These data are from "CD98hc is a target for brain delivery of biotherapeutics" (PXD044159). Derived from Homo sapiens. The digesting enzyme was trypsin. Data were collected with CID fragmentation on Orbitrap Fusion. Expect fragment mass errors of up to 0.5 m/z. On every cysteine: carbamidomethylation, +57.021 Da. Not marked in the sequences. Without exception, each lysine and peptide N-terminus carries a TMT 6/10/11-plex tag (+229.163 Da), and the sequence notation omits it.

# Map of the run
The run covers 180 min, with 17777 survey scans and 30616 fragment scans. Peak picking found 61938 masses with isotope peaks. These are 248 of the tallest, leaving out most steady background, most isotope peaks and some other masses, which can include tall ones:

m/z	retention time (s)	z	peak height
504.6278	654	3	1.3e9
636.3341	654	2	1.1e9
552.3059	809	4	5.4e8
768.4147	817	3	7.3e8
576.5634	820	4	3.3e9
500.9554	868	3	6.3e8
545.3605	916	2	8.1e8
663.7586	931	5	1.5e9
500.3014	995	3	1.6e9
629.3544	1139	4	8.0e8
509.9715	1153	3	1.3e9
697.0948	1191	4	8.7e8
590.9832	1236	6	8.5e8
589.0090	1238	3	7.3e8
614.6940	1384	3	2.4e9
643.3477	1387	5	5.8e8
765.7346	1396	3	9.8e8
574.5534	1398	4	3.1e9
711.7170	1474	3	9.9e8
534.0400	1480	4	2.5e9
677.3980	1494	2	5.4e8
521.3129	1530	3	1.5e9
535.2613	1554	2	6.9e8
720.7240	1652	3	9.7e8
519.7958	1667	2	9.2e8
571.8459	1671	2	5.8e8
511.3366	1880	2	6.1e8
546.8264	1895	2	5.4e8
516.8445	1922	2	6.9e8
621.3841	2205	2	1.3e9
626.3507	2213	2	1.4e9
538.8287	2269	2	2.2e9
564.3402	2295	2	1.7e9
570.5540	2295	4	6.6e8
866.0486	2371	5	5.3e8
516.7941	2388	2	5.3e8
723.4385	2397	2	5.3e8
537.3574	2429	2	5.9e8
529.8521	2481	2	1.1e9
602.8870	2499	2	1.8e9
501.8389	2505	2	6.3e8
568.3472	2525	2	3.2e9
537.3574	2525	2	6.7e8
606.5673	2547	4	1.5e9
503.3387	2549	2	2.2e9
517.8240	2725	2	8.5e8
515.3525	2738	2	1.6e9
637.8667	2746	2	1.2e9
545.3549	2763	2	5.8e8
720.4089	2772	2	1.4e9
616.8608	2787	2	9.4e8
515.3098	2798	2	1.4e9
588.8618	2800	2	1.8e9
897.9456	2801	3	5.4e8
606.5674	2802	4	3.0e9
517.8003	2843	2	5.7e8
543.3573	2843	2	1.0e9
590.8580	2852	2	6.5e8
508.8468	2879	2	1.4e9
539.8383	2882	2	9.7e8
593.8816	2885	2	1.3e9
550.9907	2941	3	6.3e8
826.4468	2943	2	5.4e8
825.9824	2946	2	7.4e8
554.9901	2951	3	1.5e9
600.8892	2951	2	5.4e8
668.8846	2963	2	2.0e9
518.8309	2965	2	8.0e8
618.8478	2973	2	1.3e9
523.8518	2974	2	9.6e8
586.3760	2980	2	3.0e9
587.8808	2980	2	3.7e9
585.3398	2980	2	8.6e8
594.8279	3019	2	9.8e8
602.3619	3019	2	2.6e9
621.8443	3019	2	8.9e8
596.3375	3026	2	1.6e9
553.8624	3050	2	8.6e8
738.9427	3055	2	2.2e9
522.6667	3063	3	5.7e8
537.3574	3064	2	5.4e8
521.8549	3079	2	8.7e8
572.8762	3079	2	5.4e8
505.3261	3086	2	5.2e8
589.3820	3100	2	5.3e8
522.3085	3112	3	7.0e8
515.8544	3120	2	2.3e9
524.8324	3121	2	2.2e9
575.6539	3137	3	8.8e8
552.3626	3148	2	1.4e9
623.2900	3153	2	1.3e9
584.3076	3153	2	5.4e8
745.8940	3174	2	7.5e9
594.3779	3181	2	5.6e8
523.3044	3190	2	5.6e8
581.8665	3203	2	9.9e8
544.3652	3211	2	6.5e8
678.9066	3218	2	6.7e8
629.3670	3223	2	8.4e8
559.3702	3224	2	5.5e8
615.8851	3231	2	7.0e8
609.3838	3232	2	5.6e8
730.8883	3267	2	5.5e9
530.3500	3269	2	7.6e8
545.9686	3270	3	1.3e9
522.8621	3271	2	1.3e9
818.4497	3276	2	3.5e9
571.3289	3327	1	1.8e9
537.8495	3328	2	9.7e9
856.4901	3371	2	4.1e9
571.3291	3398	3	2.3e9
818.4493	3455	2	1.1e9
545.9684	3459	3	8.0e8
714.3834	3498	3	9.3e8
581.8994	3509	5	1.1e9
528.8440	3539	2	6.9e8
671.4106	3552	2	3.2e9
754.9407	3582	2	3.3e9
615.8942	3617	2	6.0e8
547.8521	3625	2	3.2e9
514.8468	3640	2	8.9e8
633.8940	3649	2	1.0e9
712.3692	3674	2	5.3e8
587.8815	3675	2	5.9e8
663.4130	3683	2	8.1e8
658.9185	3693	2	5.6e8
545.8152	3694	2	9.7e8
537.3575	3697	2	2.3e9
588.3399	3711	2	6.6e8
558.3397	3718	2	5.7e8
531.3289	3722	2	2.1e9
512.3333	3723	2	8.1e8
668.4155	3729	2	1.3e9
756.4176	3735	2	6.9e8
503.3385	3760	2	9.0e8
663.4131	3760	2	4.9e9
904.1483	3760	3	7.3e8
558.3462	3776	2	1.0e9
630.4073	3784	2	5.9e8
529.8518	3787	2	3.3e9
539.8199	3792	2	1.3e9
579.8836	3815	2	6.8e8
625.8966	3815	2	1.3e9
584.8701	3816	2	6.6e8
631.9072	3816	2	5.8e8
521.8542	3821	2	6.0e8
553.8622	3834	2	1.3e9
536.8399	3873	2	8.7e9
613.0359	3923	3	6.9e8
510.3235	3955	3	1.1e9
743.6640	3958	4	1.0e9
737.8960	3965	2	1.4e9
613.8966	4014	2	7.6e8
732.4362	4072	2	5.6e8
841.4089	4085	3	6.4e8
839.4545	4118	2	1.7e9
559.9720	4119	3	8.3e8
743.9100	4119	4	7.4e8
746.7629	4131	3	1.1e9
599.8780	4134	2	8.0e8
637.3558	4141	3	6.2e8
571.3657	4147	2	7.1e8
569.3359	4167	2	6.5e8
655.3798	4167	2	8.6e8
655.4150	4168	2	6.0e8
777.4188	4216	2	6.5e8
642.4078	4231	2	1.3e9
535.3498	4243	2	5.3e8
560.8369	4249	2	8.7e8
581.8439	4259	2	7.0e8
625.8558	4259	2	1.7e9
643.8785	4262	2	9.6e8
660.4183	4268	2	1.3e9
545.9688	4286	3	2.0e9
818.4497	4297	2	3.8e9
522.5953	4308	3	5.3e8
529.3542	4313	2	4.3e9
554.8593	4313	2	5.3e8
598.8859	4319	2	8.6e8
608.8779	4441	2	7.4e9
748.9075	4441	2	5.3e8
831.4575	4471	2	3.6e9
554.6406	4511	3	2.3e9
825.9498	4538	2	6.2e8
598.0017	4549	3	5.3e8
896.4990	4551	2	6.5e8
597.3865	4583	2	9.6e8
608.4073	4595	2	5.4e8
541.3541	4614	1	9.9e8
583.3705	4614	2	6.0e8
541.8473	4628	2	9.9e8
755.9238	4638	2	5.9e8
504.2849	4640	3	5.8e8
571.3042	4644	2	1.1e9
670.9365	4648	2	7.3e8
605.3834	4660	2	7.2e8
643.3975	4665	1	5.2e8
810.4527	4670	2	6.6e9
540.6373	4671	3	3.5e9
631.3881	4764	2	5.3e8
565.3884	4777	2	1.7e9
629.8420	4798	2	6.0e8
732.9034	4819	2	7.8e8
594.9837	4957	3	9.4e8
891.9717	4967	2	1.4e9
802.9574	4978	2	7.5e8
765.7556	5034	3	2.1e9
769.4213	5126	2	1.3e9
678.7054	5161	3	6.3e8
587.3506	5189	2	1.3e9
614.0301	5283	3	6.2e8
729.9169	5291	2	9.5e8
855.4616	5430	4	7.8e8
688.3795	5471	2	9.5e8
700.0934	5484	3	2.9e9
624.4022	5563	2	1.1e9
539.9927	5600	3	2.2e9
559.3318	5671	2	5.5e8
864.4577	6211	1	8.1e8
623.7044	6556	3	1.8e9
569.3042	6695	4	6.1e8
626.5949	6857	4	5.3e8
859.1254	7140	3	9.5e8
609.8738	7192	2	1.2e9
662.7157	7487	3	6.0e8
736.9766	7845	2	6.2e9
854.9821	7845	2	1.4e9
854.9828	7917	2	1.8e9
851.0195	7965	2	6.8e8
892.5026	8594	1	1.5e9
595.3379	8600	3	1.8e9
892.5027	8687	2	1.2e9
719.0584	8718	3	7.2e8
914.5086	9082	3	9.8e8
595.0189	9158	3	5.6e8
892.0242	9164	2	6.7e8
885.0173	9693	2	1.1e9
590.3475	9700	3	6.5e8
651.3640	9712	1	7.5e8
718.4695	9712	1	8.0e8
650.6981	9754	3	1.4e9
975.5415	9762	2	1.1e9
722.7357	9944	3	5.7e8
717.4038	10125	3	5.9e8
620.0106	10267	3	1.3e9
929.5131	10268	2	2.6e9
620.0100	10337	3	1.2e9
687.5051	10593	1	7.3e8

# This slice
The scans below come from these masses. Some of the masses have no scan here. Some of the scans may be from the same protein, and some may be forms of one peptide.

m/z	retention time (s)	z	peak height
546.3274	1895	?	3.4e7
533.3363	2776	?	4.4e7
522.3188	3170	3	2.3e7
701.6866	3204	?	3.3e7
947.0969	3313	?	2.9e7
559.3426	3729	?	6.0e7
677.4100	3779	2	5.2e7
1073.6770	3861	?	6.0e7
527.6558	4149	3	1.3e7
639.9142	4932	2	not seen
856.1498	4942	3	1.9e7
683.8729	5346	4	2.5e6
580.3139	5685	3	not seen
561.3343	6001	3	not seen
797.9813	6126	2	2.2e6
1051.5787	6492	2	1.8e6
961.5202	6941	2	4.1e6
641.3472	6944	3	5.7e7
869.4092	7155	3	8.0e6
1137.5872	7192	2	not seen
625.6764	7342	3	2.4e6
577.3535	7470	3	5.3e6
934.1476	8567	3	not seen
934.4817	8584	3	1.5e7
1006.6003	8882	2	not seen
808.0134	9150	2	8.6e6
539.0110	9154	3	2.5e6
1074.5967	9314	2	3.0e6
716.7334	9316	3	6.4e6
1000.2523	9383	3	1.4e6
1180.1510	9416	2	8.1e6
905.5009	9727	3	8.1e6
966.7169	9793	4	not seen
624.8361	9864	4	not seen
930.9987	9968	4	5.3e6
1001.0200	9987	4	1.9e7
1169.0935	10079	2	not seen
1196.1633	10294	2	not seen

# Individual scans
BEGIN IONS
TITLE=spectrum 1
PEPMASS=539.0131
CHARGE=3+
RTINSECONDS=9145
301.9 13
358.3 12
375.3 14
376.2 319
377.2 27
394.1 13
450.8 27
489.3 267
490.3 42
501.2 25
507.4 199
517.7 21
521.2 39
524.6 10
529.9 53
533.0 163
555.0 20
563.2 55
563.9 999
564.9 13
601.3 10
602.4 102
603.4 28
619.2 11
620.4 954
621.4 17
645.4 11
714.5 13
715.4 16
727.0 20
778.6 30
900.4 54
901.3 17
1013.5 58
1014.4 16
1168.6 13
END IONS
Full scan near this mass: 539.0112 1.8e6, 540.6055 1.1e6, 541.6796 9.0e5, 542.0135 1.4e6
Fragment matches: 376.2 (y1 +K); 489.3 (y2 +L); 602.4 (y3 +I); 715.4 (y4 +L); 900.4 (b7); 450.8 (b7(2+)); 1013.5 (b8 +L); 507.4 (b8(2+)); 563.9 (b9(2+) +I); 620.4 (b10(2+) +L); 533.0 (p-H2O(3+)); 490.3 (y2+i); 603.4 (y3+i); 901.3 (b7+i); 1014.4 (b8+i)
Candidate: LNSGLGQ(deam)LILK
Est. probability: 95%
From: Actin-binding LIM protein 1 (ABLIM1, O14639)

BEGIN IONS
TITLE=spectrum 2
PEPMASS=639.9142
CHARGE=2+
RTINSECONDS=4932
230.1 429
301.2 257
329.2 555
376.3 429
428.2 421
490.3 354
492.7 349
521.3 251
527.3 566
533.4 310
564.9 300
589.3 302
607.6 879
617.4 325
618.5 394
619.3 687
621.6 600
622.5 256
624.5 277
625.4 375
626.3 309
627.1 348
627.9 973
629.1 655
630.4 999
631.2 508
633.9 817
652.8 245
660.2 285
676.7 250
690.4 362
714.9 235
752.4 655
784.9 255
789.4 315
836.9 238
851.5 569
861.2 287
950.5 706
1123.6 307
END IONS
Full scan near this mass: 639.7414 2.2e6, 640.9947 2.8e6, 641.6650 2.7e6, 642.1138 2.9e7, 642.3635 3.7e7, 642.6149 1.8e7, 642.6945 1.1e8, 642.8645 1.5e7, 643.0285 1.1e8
Fragment matches: 376.3 (y1 +K); 490.3 (y2 +N); 589.3 (y3 +V); 752.4 (y4 +Y); 851.5 (y5 +V); 950.5 (y6 +V); 329.2 (b1 +V); 428.2 (b2 +V); 527.3 (b3 +V); 690.4 (b4 +Y); 789.4 (b5 +V); 301.2 (a1)
Candidate: VVVYVNK
Est. probability: 99%
From: Elongation factor Tu, mitochondrial (TUFM, P49411)

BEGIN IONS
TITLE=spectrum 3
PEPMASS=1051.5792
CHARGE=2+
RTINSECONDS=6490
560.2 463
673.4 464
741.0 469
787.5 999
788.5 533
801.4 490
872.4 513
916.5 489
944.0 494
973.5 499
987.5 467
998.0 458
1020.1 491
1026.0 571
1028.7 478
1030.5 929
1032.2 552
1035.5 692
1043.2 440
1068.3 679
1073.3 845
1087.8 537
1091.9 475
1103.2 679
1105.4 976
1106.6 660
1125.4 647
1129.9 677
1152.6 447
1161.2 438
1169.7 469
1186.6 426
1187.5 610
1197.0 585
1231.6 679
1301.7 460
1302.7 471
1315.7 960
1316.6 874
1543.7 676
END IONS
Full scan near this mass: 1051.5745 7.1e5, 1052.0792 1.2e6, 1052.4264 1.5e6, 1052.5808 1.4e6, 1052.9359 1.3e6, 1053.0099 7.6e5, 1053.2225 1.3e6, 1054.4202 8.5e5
Fragment matches: 787.5 (y5); 916.5 (y6 +E); 1301.7 (y11); 560.2 (b3 +CAV); 673.4 (b4 +L); 801.4 (b5 +Q); 872.4 (b6 +A); 973.5 (b7 +T); 1030.5 (b8 +G); 1186.6 (b10 +GV); 1315.7 (b11 +E); 788.5 (y5+i); 1302.7 (y11+i); 1316.6 (b11+i)
Candidate: CAVLQATGGVEPAGWK
Est. probability: 99%
From: C-type lectin domain family 14 member A (CLEC14A, Q86T13)

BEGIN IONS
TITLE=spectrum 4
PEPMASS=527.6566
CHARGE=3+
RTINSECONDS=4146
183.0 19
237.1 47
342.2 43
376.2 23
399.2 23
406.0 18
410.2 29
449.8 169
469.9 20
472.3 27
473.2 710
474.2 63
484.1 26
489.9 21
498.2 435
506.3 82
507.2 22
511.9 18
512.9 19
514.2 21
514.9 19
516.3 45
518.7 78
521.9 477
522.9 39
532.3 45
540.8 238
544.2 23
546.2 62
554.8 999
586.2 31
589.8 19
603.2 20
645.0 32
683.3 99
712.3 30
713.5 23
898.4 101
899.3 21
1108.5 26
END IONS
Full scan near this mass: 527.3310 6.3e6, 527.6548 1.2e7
Fragment matches: 376.2 (y1 +K); 473.2 (y2 +P); 237.1 (y2(2+)); 586.2 (y3 +L); 683.3 (y4 +P); 342.2 (y4(2+)); 399.2 (y5(2+) +N); 898.4 (b6); 449.8 (b6(2+)); 498.2 (b7(2+) +P); 1108.5 (b8 +L); 554.8 (b8(2+)); 603.2 (b9(2+) +P); 514.2 (a3); 521.9 (p-H2O(3+)); 474.2 (y2+i); 899.3 (b6+i)
Candidate: LQAQNNPLPK
Est. probability: 99%
From: Mitochondrial glutathione transporter SLC25A40 (SLC25A40, Q8TBP6)

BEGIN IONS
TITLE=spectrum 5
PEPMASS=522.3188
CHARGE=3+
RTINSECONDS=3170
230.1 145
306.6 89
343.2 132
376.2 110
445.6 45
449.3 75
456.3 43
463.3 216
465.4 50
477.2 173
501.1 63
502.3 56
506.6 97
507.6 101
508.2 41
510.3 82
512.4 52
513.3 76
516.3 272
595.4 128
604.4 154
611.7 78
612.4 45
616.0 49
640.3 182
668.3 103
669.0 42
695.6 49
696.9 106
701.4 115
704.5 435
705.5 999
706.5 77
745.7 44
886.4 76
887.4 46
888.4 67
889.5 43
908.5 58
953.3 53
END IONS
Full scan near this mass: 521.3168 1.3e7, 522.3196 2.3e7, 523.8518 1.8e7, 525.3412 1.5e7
Fragment matches: 376.2 (y1 +K); 640.3 (y3 +YT); 953.3 (y6 +PSE); 611.7 (y8(2+) +LR); 343.2 (b1 +I); 456.3 (b2 +L); 612.4 (b3 +R); 306.6 (b3(2+)); 463.3 (b6(2+) +PSE); 908.5 (b6-NH3); 477.2 (y2 or y6(2+)); 595.4 (b8(2+) or b3-NH3); 516.3 (p-H2O(3+))
Candidate: ILRPSEYTK
Est. probability: 99%
From: Synaptotagmin-like protein 4 (SYTL4, Q96C24)

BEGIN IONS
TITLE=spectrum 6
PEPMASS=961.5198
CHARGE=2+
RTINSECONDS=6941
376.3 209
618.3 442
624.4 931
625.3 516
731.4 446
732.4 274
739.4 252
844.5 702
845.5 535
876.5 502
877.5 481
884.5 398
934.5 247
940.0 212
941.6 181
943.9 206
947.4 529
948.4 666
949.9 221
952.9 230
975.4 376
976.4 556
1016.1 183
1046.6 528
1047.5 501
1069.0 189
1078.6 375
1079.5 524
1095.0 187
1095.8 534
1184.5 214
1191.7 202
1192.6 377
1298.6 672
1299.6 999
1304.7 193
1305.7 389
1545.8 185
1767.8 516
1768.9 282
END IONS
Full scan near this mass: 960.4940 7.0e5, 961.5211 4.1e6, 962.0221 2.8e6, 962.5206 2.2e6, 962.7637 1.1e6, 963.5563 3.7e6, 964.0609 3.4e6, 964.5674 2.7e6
Fragment matches: 376.3 (y1 +K); 624.4 (y3 +FT); 739.4 (y4 +D); 876.5 (y5 +H); 947.4 (y6 +A); 1078.6 (y7 +M); 1191.7 (y8 +L); 1304.7 (y9 +L); 618.3 (b3 +MQE); 731.4 (b4 +L); 844.5 (b5 +L); 975.4 (b6 +M); 1046.6 (b7 +A); 1298.6 (b9 +HD); 732.4 (b4+i)
Candidate: MQELLMAHDFTK
Est. probability: 99%
From: EH domain-containing protein 2 (EHD2, Q9NZN4)

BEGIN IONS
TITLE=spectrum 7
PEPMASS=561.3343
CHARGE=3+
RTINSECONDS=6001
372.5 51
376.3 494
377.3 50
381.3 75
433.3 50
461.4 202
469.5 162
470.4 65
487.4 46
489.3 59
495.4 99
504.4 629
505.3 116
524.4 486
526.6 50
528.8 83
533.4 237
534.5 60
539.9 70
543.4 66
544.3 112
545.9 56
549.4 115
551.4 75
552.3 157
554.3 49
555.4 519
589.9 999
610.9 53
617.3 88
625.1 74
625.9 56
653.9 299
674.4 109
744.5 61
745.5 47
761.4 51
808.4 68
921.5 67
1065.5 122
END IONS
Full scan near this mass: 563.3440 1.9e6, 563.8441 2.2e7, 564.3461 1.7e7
Fragment matches: 376.3 (y1 +K); 504.4 (y2 +Q); 617.3 (y3 +L); 674.4 (y4 +G); 761.4 (y5 +S); 381.3 (y5(2+)); 808.4 (b5); 921.5 (b6 +L); 461.4 (b6(2+)); 1065.5 (b8 +SG); 533.4 (b8(2+)); 589.9 (b9(2+) +L); 653.9 (b10(2+) +Q); 487.4 (y2-NH3); 744.5 (y5-NH3); 524.4 (b8-H2O(2+)); 489.3 (a3); 555.4 (p-H2O(3+)); 377.3 (y1+i); 505.3 (y2+i)
Candidate: SLSYQLSGLQK
Est. probability: 99%
From: Lamin-B2 (LMNB2, Q03252)

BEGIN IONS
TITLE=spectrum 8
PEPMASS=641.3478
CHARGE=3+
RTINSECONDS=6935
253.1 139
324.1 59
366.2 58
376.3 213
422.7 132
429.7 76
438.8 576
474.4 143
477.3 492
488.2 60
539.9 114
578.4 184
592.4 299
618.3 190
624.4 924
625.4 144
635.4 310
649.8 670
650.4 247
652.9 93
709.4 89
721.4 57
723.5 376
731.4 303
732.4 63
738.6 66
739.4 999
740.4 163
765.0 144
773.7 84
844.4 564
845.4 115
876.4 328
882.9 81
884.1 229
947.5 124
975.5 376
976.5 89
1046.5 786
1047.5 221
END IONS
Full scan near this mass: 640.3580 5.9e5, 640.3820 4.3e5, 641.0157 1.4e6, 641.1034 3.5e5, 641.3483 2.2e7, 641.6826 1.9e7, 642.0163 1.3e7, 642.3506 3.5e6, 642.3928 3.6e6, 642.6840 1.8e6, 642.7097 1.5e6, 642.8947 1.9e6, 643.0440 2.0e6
The same neutral mass as scan 6, at another charge and at about the same time. Shared peaks include scan 6's b5, b6, b7, y1, y3, y4, y5 and y6.
Fragment matches: 376.3 (y1 +K); 477.3 (y2 +T); 624.4 (y3 +F); 739.4 (y4 +D); 876.4 (y5 +H); 438.8 (y5(2+)); 947.5 (y6 +A); 474.4 (y6(2+)); 539.9 (y7(2+) +M); 652.9 (y9(2+) +LL); 618.3 (b3 +MQE); 731.4 (b4 +L); 366.2 (b4(2+)); 844.4 (b5 +L); 422.7 (b5(2+)); 975.5 (b6 +M); 488.2 (b6(2+)); 1046.5 (b7 +A); 592.4 (b8(2+) +H); 649.8 (b9(2+) +D); 723.5 (b10(2+) +F); 773.7 (b11(2+) +T); 721.4 (y4-H2O); 765.0 (b11-H2O(2+)); 635.4 (p-H2O(3+)); 625.4 (y3+i); 732.4 (b4+i); 740.4 (y4+i); 845.4 (b5+i); 976.5 (b6+i); 1047.5 (b7+i)
Candidate: MQELLMAHDFTK
Est. probability: 99%
From: EH domain-containing protein 2 (EHD2, Q9NZN4)

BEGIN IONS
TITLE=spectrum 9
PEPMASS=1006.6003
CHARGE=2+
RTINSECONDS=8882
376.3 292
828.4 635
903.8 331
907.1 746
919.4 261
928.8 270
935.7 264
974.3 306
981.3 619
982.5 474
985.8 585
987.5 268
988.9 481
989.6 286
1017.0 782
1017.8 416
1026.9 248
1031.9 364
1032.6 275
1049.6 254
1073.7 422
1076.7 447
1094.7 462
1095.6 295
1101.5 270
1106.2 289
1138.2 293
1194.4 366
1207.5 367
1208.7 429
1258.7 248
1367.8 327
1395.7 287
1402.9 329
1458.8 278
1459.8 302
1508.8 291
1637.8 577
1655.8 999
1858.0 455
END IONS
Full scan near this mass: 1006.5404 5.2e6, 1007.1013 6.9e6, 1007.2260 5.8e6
Fragment matches: 376.3 (y1 +K); 981.3 (y6); 1094.7 (y7 +L); 1207.5 (y8 +I); 1458.8 (y11 +GGH); 828.4 (y13(2+) +PV); 982.5 (y6+i); 1095.6 (y7+i); 1459.8 (y11+i)
Candidate: GAPVGGHILSYLLEK
Est. probability: 90%
From: Unconventional myosin-Ic (MYO1C, O00159)

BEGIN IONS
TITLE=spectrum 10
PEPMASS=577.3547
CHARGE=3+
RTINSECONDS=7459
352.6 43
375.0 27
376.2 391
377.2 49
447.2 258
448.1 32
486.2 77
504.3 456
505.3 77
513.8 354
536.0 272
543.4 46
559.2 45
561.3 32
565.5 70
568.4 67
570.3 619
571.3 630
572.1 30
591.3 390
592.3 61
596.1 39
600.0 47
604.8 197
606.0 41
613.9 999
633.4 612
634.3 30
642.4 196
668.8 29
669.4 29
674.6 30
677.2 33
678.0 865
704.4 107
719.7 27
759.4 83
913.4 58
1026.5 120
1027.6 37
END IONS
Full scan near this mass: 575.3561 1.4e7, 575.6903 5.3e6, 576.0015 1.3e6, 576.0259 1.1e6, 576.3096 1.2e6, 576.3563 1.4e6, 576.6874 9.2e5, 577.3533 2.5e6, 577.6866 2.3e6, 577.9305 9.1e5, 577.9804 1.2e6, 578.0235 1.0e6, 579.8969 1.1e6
Fragment matches: 376.2 (y1 +K); 447.2 (y2 +A); 504.3 (y3 +G); 591.3 (y4 +S); 704.4 (y5 +L); 543.4 (b3 +SII); 759.4 (b5 +DT); 913.4 (b7 +PG); 1026.5 (b8 +I); 513.8 (b8(2+)); 570.3 (b9(2+) +L); 613.9 (b10(2+) +S); 642.4 (b11(2+) +G); 678.0 (b12(2+) +A); 561.3 (b9-H2O(2+)); 604.8 (b10-H2O(2+)); 633.4 (b11-H2O(2+)); 668.8 (b12-H2O(2+)); 571.3 (p-H2O(3+)); 377.2 (y1+i); 505.3 (y3+i); 592.3 (y4+i); 1027.6 (b8+i)
Candidate: SIIDTPGILSGAK
Est. probability: 99%
From: EH domain-containing protein 2 (EHD2, Q9NZN4)

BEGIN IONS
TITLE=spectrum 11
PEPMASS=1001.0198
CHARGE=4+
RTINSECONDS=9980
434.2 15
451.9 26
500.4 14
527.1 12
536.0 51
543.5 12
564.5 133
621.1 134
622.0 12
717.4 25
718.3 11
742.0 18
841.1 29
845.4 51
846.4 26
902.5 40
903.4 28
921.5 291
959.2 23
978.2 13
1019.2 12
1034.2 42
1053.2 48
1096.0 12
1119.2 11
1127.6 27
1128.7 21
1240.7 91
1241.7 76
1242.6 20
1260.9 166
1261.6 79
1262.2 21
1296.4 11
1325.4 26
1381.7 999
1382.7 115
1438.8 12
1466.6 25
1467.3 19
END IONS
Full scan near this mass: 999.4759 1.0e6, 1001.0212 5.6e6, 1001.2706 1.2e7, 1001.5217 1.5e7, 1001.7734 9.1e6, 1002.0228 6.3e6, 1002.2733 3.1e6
Fragment matches: 1260.9 (y25(2+)); 841.1 (y25(3+)); 921.5 (y28(3+) +P(ox)GA); 1053.2 (y33(3+)); 434.2 (b2 +GF); 717.4 (b5 +P(ox)GL); 845.4 (b6 +Q); 902.5 (b7 +G); 536.0 (b9(2+) +PA); 1127.6 (b10 +G); 564.5 (b10(2+)); 1240.7 (b11 +L); 621.1 (b11(2+)); 718.3 (b5+i); 846.4 (b6+i); 903.4 (b7+i); 1128.7 (b10+i); 1241.7 (b11+i)
Candidate: GFP(ox)GLQGPAGLP(ox)GAP(ox)GISLPSLIAGQP(ox)GDP(ox)GRP(ox)GLDGER
Est. probability: 30%
From: Collagen alpha-6(IV) chain (COL4A6, Q14031), if the peptide is right

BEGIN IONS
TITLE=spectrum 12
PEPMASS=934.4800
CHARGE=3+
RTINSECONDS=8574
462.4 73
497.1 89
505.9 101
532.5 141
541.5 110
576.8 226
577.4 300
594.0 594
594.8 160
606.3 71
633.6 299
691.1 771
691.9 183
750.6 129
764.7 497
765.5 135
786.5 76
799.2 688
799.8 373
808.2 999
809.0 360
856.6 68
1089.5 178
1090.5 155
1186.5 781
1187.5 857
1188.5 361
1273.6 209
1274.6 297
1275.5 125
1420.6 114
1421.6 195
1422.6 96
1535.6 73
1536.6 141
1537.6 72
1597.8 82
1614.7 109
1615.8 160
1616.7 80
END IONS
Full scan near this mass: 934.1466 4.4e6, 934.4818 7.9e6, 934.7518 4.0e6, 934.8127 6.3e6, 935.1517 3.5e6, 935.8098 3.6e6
Fragment matches: 606.3 (y5); 1089.5 (y10); 1186.5 (y11 +P); 594.0 (y11(2+)); 1273.6 (y12 +S); 1420.6 (y13 +F); 1535.6 (y14 +D); 786.5 (b5); 462.4 (b6(2+) +H); 505.9 (b7(2+) +S); 541.5 (b8(2+) +A); 576.8 (b9(2+) +A); 633.6 (b10(2+) +L); 691.1 (b11(2+) +D); 764.7 (b12(2+) +F); 1614.7 (b13 +S); 808.2 (b13(2+)); 856.6 (b14(2+) +P); 1597.8 (b13-NH3); 799.2 (b13-H2O(2+)); 1090.5 (y10+i)
Candidate: APFQLHSAALDFSPPGTEVSALCR at M+1
Est. probability: 85%
From: C-type lectin domain family 14 member A (CLEC14A, Q86T13)

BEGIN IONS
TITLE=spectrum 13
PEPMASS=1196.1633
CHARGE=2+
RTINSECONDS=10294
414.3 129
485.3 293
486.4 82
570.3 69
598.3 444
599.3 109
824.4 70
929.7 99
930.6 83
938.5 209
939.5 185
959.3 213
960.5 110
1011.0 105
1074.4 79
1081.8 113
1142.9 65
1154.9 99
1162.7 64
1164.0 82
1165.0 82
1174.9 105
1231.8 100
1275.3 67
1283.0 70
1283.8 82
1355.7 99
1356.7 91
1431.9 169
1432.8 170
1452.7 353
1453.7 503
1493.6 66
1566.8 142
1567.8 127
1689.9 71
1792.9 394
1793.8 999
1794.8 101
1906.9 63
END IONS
Fragment matches: 959.3 (y5); 1074.4 (y6 +D); 1355.7 (y9 +PAI); 1452.7 (y10 +P); 1566.8 (y11 +N); 1792.9 (y13 +PE); 414.3 (b2 +LA); 485.3 (b3 +A); 598.3 (b4 +L); 824.4 (b6 +PE); 938.5 (b7 +N); 1431.9 (b12); 570.3 (a4); 486.4 (b3+i); 599.3 (b4+i); 960.5 (y5+i); 1356.7 (y9+i); 1432.8 (b12+i); 1567.8 (y11+i)
Candidate: LAALPENPPAIDWAYYK at M+1
Est. probability: 65%
Close rivals: LAALPEN(deam)PPAIDWAYYK (confidence 25%)
From: ATP synthase peripheral stalk subunit d, mitochondrial (ATP5PD, O75947)

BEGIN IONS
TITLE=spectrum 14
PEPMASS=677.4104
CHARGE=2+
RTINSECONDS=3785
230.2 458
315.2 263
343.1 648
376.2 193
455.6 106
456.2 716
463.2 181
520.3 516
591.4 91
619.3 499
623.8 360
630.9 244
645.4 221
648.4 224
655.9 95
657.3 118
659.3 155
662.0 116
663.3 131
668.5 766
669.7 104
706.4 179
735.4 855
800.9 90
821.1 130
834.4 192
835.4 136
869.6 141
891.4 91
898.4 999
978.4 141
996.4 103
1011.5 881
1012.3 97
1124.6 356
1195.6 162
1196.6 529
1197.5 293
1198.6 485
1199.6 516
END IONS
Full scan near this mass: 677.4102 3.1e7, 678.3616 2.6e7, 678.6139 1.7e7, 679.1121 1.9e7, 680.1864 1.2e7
Fragment matches: 376.2 (y1 +K); 463.2 (y2 +S); 520.3 (y3 +G); 648.4 (y4 +Q); 735.4 (y5 +S); 898.4 (y6 +Y); 1011.5 (y7 +L); 343.1 (b1 +L); 456.2 (b2 +L); 619.3 (b3 +Y); 706.4 (b4 +S); 834.4 (b5 +Q); 891.4 (b6 +G); 978.4 (b7 +S); 315.2 (a1); 591.4 (a3); 668.5 (p-H2O(2+)); 1012.3 (y7+i)
Candidate: LLYSQGSK
Est. probability: 99%
From: Prostaglandin-H2 D-isomerase (PTGDS, P41222)

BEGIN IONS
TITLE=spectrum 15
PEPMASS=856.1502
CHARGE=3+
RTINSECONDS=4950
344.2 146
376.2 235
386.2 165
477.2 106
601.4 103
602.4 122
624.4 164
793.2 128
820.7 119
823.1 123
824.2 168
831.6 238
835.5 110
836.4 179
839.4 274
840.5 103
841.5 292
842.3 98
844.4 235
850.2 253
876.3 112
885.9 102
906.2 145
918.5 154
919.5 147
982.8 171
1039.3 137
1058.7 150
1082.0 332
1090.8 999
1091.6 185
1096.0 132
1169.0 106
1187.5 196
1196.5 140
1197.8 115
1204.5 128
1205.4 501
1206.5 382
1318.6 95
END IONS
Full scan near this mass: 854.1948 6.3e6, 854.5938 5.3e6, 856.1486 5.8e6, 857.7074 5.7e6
Fragment matches: 376.2 (y1 +K); 602.4 (y3 +LI); 1058.7 (y7); 1187.5 (y8 +E); 1318.6 (y9 +M); 1090.8 (y19(2+)); 386.2 (b1 +R); 624.4 (b11(2+)); 918.5 (b16(2+)); 982.8 (b17(2+) +Q); 1039.3 (b18(2+) +L); 1096.0 (b19(2+) +I); 1082.0 (y19-H2O(2+) or y19-NH3(2+))
Candidate: RPPGRPGGGGEMENTLQLIK at M+1
Est. probability: 90%
From: Olfactomedin-like protein 3 (OLFML3, Q9NRN5)

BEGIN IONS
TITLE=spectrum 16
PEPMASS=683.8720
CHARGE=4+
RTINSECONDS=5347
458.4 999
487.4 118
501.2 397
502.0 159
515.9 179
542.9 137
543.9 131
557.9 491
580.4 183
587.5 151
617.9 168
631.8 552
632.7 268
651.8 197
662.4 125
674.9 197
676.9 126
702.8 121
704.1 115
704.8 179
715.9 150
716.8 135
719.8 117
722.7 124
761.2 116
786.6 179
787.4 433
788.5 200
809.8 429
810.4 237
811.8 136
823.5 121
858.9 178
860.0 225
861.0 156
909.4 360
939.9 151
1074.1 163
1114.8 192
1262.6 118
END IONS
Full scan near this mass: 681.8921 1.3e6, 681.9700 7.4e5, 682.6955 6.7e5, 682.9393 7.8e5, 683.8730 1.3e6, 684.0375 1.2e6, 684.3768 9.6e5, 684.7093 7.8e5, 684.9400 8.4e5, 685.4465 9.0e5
Fragment matches: 458.4 (y5(2+)); 515.9 (y6(2+) +D); 580.4 (y7(2+) +E); 761.2 (y10(2+) +SCD); 809.8 (y11(2+) +P); 939.9 (y13(2+) +FI); 587.5 (b1 +K); 501.2 (b5(2+)); 1114.8 (b6 +I); 557.9 (b6(2+)); 787.4 (b10(2+)); 909.4 (b12(2+) +ED)
Candidate: KPGIFIPSCDEDGYYRK
Est. probability: 99%
From: Testican-2 (SPOCK2, Q92563)

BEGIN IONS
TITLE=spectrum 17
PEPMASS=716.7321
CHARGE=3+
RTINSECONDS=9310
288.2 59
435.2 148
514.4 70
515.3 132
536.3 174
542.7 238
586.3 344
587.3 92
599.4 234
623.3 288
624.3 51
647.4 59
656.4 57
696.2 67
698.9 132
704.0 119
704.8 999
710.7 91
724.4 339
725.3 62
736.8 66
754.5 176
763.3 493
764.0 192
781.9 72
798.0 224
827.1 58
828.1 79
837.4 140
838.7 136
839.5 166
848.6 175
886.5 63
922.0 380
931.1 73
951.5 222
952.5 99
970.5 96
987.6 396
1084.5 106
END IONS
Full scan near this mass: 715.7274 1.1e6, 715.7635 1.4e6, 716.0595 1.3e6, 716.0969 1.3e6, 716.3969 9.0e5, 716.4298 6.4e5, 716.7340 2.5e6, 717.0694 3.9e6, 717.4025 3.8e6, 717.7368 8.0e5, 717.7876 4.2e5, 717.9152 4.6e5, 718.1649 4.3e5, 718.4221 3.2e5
Fragment matches: 288.2 (y2 +LR); 435.2 (y3 +F); 536.3 (y4 +T); 623.3 (y5 +S); 724.4 (y6 +T); 837.4 (y7 +L); 951.5 (y8 +N); 781.9 (y15(2+)); 515.3 (b3 +SVV); 586.3 (b4 +A); 754.5 (b6 +PA); 970.5 (b8 +TD); 514.4 (b9(2+) +G); 1084.5 (b10 +G); 542.7 (b10(2+)); 599.4 (b11(2+) +L); 656.4 (b12(2+) +N); 763.3 (b14(2+) +LT); 931.1 (b17(2+) +STF); 987.6 (b18(2+) +L); 704.0 (b13-H2O(2+)); 798.0 (b15-H2O(2+)); 848.6 (b16-H2O(2+)); 922.0 (b17-H2O(2+)); 710.7 (p-H2O(3+)); 587.3 (b4+i); 624.3 (y5+i); 725.3 (y6+i)
Candidate: SVVAPATDGGLNLTSTFLR
Est. probability: 99%
From: Prostaglandin-H2 D-isomerase (PTGDS, P41222)

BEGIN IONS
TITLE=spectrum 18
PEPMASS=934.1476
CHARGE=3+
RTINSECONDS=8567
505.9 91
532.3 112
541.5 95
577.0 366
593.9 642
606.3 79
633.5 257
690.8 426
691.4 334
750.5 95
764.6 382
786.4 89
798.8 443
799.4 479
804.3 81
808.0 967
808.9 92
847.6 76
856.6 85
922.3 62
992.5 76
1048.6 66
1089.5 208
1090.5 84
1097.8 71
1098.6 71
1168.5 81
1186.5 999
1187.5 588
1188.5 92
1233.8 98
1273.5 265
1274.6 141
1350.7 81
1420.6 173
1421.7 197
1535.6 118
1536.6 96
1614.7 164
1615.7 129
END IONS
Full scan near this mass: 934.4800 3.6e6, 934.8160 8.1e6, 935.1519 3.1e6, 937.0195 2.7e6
Fragment matches: 606.3 (y5); 1089.5 (y10); 1186.5 (y11 +P); 593.9 (y11(2+)); 1273.5 (y12 +S); 1420.6 (y13 +F); 1535.6 (y14 +D); 786.4 (b5); 505.9 (b7(2+) +HS); 541.5 (b8(2+) +A); 577.0 (b9(2+) +A); 633.5 (b10(2+) +L); 690.8 (b11(2+) +D); 764.6 (b12(2+) +F); 1614.7 (b13 +S); 808.0 (b13(2+)); 856.6 (b14(2+) +P); 1048.6 (b18(2+)); 1097.8 (b19(2+) +V); 1233.8 (b22(2+) +SAL); 798.8 (b13-H2O(2+)); 847.6 (b14-H2O(2+)); 1090.5 (y10+i); 1187.5 (y11+i); 1274.6 (y12+i); 1536.6 (y14+i); 1615.7 (b13+i)
Candidate: APFQLHSAALDFSPPGTEVSALCR
Est. probability: 99%
From: C-type lectin domain family 14 member A (CLEC14A, Q86T13)

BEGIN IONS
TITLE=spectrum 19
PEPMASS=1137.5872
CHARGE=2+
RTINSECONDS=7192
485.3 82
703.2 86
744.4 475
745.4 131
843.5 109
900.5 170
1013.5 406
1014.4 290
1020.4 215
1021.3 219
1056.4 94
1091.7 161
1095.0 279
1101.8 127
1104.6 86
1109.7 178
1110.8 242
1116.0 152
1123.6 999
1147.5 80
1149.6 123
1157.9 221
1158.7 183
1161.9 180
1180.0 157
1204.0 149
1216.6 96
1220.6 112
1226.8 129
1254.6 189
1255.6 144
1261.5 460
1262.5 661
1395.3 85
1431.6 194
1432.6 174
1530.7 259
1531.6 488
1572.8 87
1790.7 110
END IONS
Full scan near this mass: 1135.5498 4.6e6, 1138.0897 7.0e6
Fragment matches: 703.2 (y7); 1020.4 (y10 +P(ox)GF); 1261.5 (y13 +P(ox)GA); 1431.6 (y15 +GL); 1530.7 (y16 +V); 485.3 (b3 +VGV); 744.4 (b6 +SGD); 843.5 (b7 +V); 900.5 (b8 +G); 1013.5 (b9 +L); 1254.6 (b12 +P(ox)GA); 745.4 (b6+i); 1014.4 (b9+i); 1255.6 (b12+i); 1432.6 (y15+i)
Candidate: VGVSGDVGLP(ox)GAP(ox)GFP(ox)GVAGMR
Est. probability: 30%
From: Collagen alpha-6(IV) chain (COL4A6, Q14031), if the peptide is right

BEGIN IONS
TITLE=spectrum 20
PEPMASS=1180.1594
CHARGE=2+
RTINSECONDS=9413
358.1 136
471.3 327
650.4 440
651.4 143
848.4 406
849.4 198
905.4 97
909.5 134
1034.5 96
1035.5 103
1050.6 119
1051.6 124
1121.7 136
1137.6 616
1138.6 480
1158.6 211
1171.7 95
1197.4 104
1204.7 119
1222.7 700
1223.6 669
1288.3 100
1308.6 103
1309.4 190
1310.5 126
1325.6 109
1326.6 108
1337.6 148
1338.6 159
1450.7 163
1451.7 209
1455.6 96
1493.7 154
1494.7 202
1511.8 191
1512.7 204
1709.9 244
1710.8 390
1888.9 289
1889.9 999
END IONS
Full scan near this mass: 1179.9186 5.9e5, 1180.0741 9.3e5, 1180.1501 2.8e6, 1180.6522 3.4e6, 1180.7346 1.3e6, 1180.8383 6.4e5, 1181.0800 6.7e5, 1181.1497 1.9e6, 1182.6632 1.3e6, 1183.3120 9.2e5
Fragment matches: 650.4 (y6); 848.4 (y8 +PT); 1034.5 (y9 +W); 1121.7 (y10 +S); 1222.7 (y11 +T); 1337.6 (y12 +D); 1450.7 (y13 +L); 1888.9 (y17); 358.1 (b1 +Q); 471.3 (b2 +L); 909.5 (b6); 1137.6 (b8 +LD); 1325.6 (b10 +TS); 1511.8 (b11 +W); 1709.9 (b13 +PT); 1493.7 (b11-H2O); 1494.7 (b11-NH3); 651.4 (y6+i); 849.4 (y8+i); 1138.6 (b8+i); 1223.6 (y11+i); 1326.6 (b10+i); 1512.7 (b11+i)
Candidate: QLPQNVLDTSWPTPPPALR
Est. probability: 90%
From: Unconventional myosin-Ic (MYO1C, O00159)

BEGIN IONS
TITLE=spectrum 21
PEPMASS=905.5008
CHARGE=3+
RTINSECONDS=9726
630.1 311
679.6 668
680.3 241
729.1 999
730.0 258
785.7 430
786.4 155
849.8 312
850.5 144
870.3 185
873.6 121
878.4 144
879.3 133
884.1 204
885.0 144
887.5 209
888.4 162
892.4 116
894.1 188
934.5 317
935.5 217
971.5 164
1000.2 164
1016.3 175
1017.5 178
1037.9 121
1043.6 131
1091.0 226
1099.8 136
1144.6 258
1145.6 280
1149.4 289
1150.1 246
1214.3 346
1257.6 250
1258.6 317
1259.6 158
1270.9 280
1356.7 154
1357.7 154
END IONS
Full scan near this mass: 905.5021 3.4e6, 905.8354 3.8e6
Fragment matches: 887.5 (y8); 1257.6 (y11 +IQE); 1356.7 (y12 +V); 934.5 (b6); 1258.6 (b9 +PIN); 630.1 (b9(2+)); 679.6 (b10(2+) +V); 729.1 (b11(2+) +V); 849.8 (b13(2+) +IQ); 1099.8 (b18(2+)); 785.7 (y14(2+) or b12(2+)); 1144.6 (y10 or b8); 1149.4 (y20(2+) or b19(2+)); 935.5 (b6+i); 1259.6 (b9+i)
Candidate: SVYAHFPINVVIQENGSLVEIR at M+1
Est. probability: 60%
Close rivals: SVYAHFPIN(deam)VVIQENGSLVEIR (confidence 25%)
From: Large ribosomal subunit protein uL6 (RPL9, P32969)

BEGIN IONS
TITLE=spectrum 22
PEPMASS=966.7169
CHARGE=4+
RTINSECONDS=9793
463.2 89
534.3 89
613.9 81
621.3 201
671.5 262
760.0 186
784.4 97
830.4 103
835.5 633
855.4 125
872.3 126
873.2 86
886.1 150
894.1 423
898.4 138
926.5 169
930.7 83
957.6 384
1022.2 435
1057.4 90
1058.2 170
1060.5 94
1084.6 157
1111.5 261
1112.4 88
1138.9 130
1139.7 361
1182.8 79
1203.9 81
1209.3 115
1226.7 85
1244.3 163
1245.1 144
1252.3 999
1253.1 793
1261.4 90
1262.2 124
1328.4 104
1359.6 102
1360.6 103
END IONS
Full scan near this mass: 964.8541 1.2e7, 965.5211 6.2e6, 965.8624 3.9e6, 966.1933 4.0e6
Fragment matches: nothing assigned
Candidate: not identified

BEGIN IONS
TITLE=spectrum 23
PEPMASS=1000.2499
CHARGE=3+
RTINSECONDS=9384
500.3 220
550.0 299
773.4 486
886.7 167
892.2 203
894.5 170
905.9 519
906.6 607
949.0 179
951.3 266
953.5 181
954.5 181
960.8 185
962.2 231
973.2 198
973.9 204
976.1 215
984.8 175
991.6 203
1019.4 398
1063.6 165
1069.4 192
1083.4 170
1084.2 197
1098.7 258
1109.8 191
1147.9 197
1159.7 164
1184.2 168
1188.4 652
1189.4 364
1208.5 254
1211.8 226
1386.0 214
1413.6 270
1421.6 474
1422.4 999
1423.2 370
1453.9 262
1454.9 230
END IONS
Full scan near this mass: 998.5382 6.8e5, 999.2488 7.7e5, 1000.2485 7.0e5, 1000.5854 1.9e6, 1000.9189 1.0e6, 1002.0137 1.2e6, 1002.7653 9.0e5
Fragment matches: 962.2 (y7); 1188.4 (y9 +PE); 894.5 (y12(2+) +IEK); 951.3 (y13(2+) +I); 886.7 (b4); 500.3 (b5(2+) +L); 1098.7 (b6 +V); 550.0 (b6(2+)); 1211.8 (b7 +I); 1453.9 (b9 +IE); 905.9 (b10(2+) +K); 1019.4 (b12(2+) +PE); 1084.2 (b13(2+) +E); 1147.9 (b14(2+) +Q); 991.6 (y14-H2O(2+)); 773.4 (b3 or y10(2+)); 1189.4 (y9+i); 1454.9 (b9+i)
Candidate: KGEILVIIEKPEEQWWSAR
Est. probability: 99%
From: Crk-like protein (CRKL, P46109)

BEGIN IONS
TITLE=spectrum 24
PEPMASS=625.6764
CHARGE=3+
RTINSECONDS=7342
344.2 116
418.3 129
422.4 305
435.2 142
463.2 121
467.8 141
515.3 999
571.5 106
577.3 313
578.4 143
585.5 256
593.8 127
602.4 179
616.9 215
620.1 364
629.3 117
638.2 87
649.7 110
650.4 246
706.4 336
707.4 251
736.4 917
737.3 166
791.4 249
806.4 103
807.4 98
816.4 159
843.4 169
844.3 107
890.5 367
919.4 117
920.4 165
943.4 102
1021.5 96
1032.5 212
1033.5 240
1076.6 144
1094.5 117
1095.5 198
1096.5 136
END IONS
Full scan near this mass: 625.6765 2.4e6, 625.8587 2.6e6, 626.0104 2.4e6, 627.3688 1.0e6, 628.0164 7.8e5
Fragment matches: 463.2 (y2 +SK); 577.3 (y3 +N); 706.4 (y4 +E); 843.4 (y5 +H); 422.4 (y5(2+)); 806.4 (b4); 919.4 (b5 +L); 1032.5 (b6 +L); 585.5 (b7(2+) +H); 649.7 (b8(2+) +E); 578.4 (y3+i); 844.3 (y5+i)
Candidate: DWFQLLHENSK
Est. probability: 99%
From: Testican-2 (SPOCK2, Q92563)

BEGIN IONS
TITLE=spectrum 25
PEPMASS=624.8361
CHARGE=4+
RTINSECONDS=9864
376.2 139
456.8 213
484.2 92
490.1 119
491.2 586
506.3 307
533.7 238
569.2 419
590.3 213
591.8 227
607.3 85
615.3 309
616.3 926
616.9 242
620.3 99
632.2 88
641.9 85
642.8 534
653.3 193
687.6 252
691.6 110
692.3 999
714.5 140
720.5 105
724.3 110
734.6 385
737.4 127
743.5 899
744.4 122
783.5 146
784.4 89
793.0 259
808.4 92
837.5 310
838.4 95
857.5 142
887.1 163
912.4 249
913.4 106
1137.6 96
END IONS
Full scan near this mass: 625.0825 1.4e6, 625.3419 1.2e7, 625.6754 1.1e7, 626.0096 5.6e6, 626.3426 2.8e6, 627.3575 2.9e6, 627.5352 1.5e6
Fragment matches: 653.3 (y5); 724.3 (y6 +A); 743.5 (y13(2+)); 857.5 (y15(2+) +EV); 620.3 (b4); 783.5 (b5 +Y); 912.4 (b6 +E); 506.3 (b7(2+) +V); 837.5 (b13(2+)); 887.1 (b14(2+) +V); 734.6 (y13-H2O(2+)); 793.0 (y14(2+) or b12-H2O(2+)); 784.4 (b5+i); 913.4 (b6+i)
Candidate: GVSFYEVPPHLFAVADTVYR
Est. probability: 90%
From: Unconventional myosin-Ic (MYO1C, O00159)

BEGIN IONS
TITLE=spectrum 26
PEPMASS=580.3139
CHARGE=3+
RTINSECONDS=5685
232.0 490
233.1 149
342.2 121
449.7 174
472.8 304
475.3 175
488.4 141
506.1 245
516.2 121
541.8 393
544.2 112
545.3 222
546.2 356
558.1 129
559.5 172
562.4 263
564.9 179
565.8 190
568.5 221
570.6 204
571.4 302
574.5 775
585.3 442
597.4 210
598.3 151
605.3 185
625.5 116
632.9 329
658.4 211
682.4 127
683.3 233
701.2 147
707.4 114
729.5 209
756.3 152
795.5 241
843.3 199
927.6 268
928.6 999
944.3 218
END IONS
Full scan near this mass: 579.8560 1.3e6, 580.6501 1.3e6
Fragment matches: 475.3 (y3 +WNR); 546.2 (y4 +A); 683.3 (y5 +H); 843.3 (y6 +C); 944.3 (y7 +T); 472.8 (y7(2+)); 585.3 (b3 +LLE); 682.4 (b4 +P); 795.5 (b5 +I); 597.4 (b8(2+) +TCH); 632.9 (b9(2+) +A); 574.5 (p-H2O(3+))
Candidate: LLEPITCHAWNR
Est. probability: 99%
From: Actin-related protein 2/3 complex subunit 1A (ARPC1A, Q92747)

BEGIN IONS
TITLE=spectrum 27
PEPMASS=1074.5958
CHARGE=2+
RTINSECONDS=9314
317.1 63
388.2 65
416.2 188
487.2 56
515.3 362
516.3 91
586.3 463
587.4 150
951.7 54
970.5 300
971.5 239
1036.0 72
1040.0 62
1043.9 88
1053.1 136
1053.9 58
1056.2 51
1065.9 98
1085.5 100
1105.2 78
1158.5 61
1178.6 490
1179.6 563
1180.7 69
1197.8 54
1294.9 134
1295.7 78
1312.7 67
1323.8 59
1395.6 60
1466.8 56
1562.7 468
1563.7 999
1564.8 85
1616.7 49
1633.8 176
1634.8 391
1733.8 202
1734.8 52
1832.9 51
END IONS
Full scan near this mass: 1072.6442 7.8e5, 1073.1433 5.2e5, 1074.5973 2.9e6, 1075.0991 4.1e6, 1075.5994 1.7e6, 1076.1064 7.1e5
Same neutral mass as scan 17, at another charge and at about the same time. Recurring here: scan 17's b3, b4 and b8.
Fragment matches: 1178.6 (y11); 1562.7 (y15); 1633.8 (y16 +A); 317.1 (b1 +S); 416.2 (b2 +V); 515.3 (b3 +V); 586.3 (b4 +A); 970.5 (b8); 1197.8 (b11 +GGL); 1616.7 (y16-NH3); 1179.6 (b11-H2O); 388.2 (a2); 487.2 (a3); 1832.9 (a17); 516.3 (b3+i); 587.4 (b4+i); 1180.7 (b11-H2O+i)
Candidate: SVVAPATDGGLNLTSTFLR
Est. probability: 90%
From: Prostaglandin-H2 D-isomerase (PTGDS, P41222)

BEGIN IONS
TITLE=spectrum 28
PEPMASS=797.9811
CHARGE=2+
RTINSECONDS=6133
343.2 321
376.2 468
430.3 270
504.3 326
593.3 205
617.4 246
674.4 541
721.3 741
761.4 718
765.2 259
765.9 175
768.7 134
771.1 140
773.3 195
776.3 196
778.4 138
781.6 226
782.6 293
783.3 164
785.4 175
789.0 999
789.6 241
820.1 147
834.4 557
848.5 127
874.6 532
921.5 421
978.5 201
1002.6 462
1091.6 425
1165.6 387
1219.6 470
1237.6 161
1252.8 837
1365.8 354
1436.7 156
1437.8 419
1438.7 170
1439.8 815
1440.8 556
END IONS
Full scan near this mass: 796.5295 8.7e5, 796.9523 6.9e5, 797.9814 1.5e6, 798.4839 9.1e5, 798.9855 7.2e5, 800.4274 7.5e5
Compared with scan 7, the neutral mass is about 87.03 Da lighter. Recurring here: scan 7's y1, y2, y3, y4 and y5. Shifted by that mass: scan 7's b5 to 721.3 (b4 here), b6 to 834.4 (b5 here), b8 to 978.5 (b7 here).
Fragment matches: 376.2 (y1 +K); 504.3 (y2 +Q); 617.4 (y3 +L); 674.4 (y4 +G); 761.4 (y5 +S); 874.6 (y6 +L); 1002.6 (y7 +Q); 1165.6 (y8 +Y); 1252.8 (y9 +S); 343.2 (b1 +L); 430.3 (b2 +S); 593.3 (b3 +Y); 721.3 (b4 +Q); 834.4 (b5 +L); 921.5 (b6 +S); 978.5 (b7 +G); 1091.6 (b8 +L); 1219.6 (b9 +Q); 789.0 (p-H2O(2+))
Candidate: LSYQLSGLQK
Est. probability: 99%
From: Lamin-B2 (LMNB2, Q03252)

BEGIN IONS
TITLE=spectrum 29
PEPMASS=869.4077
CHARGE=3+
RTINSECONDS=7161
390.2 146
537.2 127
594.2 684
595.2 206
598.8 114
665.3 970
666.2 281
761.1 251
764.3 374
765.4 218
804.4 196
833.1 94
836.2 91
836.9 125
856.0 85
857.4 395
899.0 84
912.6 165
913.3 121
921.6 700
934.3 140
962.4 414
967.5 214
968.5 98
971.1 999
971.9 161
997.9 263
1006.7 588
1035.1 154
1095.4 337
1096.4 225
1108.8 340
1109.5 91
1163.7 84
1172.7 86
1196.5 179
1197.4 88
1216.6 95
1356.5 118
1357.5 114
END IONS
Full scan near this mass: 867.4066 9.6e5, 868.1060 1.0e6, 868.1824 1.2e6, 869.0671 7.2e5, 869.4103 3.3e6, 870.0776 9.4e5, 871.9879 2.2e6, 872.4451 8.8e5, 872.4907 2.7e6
Fragment matches: 390.2 (y3 +QSR); 537.2 (y4 +F); 594.2 (y5 +G); 665.3 (y6 +A); 764.3 (y7 +V); 934.3 (y9 +GL); 1163.7 (y11 +NN(deam)); 804.4 (b5); 967.5 (b6 +Y); 1095.4 (b7 +Q); 1196.5 (b8 +T); 598.8 (b8(2+)); 1356.5 (b9 +C); 836.9 (b12(2+) +SNN(deam)); 921.6 (b14(2+) +GL); 971.1 (b15(2+) +V); 1006.7 (b16(2+) +A); 1108.8 (b18(2+) +GF); 1216.6 (b20(2+) +QS); 962.4 (b15-H2O(2+)); 997.9 (b16-H2O(2+)); 595.2 (y5+i); 666.2 (y6+i); 765.4 (y7+i); 968.5 (b6+i); 1096.4 (b7+i); 1197.4 (b8+i); 1357.5 (b9+i)
Candidate: AGMEWYQTCSNN(deam)GLVAGFQSR
Est. probability: 70%
Close rivals: AGMEWYQTCSNNGLVAGFQSR at M+1 (confidence 15%); AGMEWYQTCSN(deam)NGLVAGFQSR (confidence 5%)
From: Dermatopontin (DPT, Q07507)

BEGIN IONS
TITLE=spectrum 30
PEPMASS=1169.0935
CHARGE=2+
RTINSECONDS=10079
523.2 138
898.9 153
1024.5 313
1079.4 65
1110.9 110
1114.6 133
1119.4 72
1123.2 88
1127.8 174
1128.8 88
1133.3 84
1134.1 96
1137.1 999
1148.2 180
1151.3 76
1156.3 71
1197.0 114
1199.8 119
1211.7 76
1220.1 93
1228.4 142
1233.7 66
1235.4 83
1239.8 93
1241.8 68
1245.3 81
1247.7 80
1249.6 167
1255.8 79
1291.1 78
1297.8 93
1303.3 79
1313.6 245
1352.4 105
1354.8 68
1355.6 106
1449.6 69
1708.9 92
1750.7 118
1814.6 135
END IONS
Fragment matches: 523.2 (y2 +FK); 1313.6 (y9); 1024.5 (b7); 1814.6 (b14)
Candidate: FCTTGIDGAM(ox)TIWDFK
Est. probability: 60%
From: Actin-related protein 2/3 complex subunit 1A (ARPC1A, Q92747), if the peptide is right

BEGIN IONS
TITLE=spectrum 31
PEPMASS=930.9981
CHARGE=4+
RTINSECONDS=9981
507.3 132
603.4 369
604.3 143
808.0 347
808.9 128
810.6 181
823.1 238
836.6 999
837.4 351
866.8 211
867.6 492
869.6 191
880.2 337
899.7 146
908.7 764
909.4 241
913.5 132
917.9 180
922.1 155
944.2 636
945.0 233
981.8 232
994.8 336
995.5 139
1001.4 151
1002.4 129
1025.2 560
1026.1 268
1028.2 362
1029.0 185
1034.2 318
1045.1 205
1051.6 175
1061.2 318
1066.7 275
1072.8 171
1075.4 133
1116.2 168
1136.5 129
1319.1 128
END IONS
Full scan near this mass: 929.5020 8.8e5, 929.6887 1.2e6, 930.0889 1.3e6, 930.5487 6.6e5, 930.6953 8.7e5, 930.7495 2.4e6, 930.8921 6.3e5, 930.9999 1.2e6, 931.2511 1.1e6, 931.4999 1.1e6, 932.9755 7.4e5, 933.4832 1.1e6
Fragment matches: 603.4 (y3 +VQK); 808.0 (y13(2+)); 836.6 (y14(2+) +G); 880.2 (y15(2+) +S); 908.7 (y16(2+) +G); 944.2 (y17(2+) +A); 994.8 (y18(2+) +T); 507.3 (b2 +NY); 1136.5 (b8); 810.6 (b13(2+)); 981.8 (b17(2+)); 1025.2 (b18(2+) +S); 899.7 (y16-H2O(2+)); 995.5 (a7); 604.3 (y3+i)
Candidate: NYTQEASLGALQNLTAGSGPMPTSVAQTVVQK at M+1
Est. probability: 85%
From: Plakophilin-2 (PKP2, Q99959)

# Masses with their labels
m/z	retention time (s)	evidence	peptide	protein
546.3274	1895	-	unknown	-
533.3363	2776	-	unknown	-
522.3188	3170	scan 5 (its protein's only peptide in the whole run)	ILRPSEYTK	SYTL4 (rests on one peptide)
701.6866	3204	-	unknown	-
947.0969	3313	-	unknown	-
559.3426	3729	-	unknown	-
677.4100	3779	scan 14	LLYSQGSK	PTGDS
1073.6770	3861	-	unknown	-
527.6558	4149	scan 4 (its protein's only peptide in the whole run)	LQAQNNPLPK	SLC25A40 (rests on one peptide)
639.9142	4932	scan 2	VVVYVNK	TUFM
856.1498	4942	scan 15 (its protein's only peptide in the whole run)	RPPGRPGGGGEMENTLQLIK at M+1	OLFML3 (rests on one peptide)
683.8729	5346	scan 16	KPGIFIPSCDEDGYYRK	SPOCK2
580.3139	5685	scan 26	LLEPITCHAWNR	ARPC1A
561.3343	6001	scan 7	SLSYQLSGLQK	LMNB2
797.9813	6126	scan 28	LSYQLSGLQK	LMNB2
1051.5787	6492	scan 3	CAVLQATGGVEPAGWK	CLEC14A
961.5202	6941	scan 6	MQELLMAHDFTK	EHD2
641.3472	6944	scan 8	MQELLMAHDFTK	EHD2
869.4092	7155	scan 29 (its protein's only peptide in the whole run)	AGMEWYQTCSNN(deam)GLVAGFQSR (modification uncertain)	DPT (rests on one peptide)
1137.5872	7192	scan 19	VGVSGDVGLP(ox)GAP(ox)GFP(ox)GVAGMR (only a guess)	COL4A6, if the peptide is right
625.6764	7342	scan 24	DWFQLLHENSK	SPOCK2
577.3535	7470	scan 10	SIIDTPGILSGAK	EHD2
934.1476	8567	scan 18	APFQLHSAALDFSPPGTEVSALCR	CLEC14A
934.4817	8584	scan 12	APFQLHSAALDFSPPGTEVSALCR at M+1	CLEC14A
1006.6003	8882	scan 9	GAPVGGHILSYLLEK	MYO1C
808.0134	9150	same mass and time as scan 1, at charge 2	LNSGLGQ(deam)LILK	ABLIM1
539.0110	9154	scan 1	LNSGLGQ(deam)LILK	ABLIM1
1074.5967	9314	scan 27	SVVAPATDGGLNLTSTFLR	PTGDS
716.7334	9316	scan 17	SVVAPATDGGLNLTSTFLR	PTGDS
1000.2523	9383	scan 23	KGEILVIIEKPEEQWWSAR	CRKL
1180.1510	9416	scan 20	QLPQNVLDTSWPTPPPALR	MYO1C
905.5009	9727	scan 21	SVYAHFPINVVIQENGSLVEIR at M+1 (modification uncertain)	RPL9
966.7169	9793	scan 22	unknown	-
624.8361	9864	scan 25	GVSFYEVPPHLFAVADTVYR	MYO1C
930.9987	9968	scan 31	NYTQEASLGALQNLTAGSGPMPTSVAQTVVQK at M+1	PKP2
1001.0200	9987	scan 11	GFP(ox)GLQGPAGLP(ox)GAP(ox)GISLPSLIAGQP(ox)GDP(ox)GRP(ox)GLDGER (only a guess)	COL4A6, if the peptide is right
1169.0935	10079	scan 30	FCTTGIDGAM(ox)TIWDFK (uncertain)	ARPC1A, if the peptide is right
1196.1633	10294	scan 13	LAALPENPPAIDWAYYK at M+1 (uncertain)	ATP5PD

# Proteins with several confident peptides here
- Scans 3, 12 and 18: 2 peptides of C-type lectin domain family 14 member A (CLEC14A, Q86T13). These scans cover residues 143-158 and 194-217 of its 490 residues.
- Scans 6, 8 and 10: 2 peptides of EH domain-containing protein 2 (EHD2, Q9NZN4). These scans cover residues 150-162 and 359-370 of its 543 residues.
- Scans 7 and 28: 2 peptides of Lamin-B2 (LMNB2, Q03252). These scans cover residues 316-326 of its 620 residues.
- Scans 9, 20 and 25: 3 peptides of Unconventional myosin-Ic (MYO1C, O00159). These scans cover residues 106-125, 210-224 and 823-841 of its 1063 residues.
- Scans 14, 17 and 27: 2 peptides of Prostaglandin-H2 D-isomerase (PTGDS, P41222). These scans cover residues 67-85 and 130-137 of its 190 residues.
- Scans 16 and 24: 2 peptides of Testican-2 (SPOCK2, Q92563). These scans cover residues 213-223 and 329-345 of its 424 residues.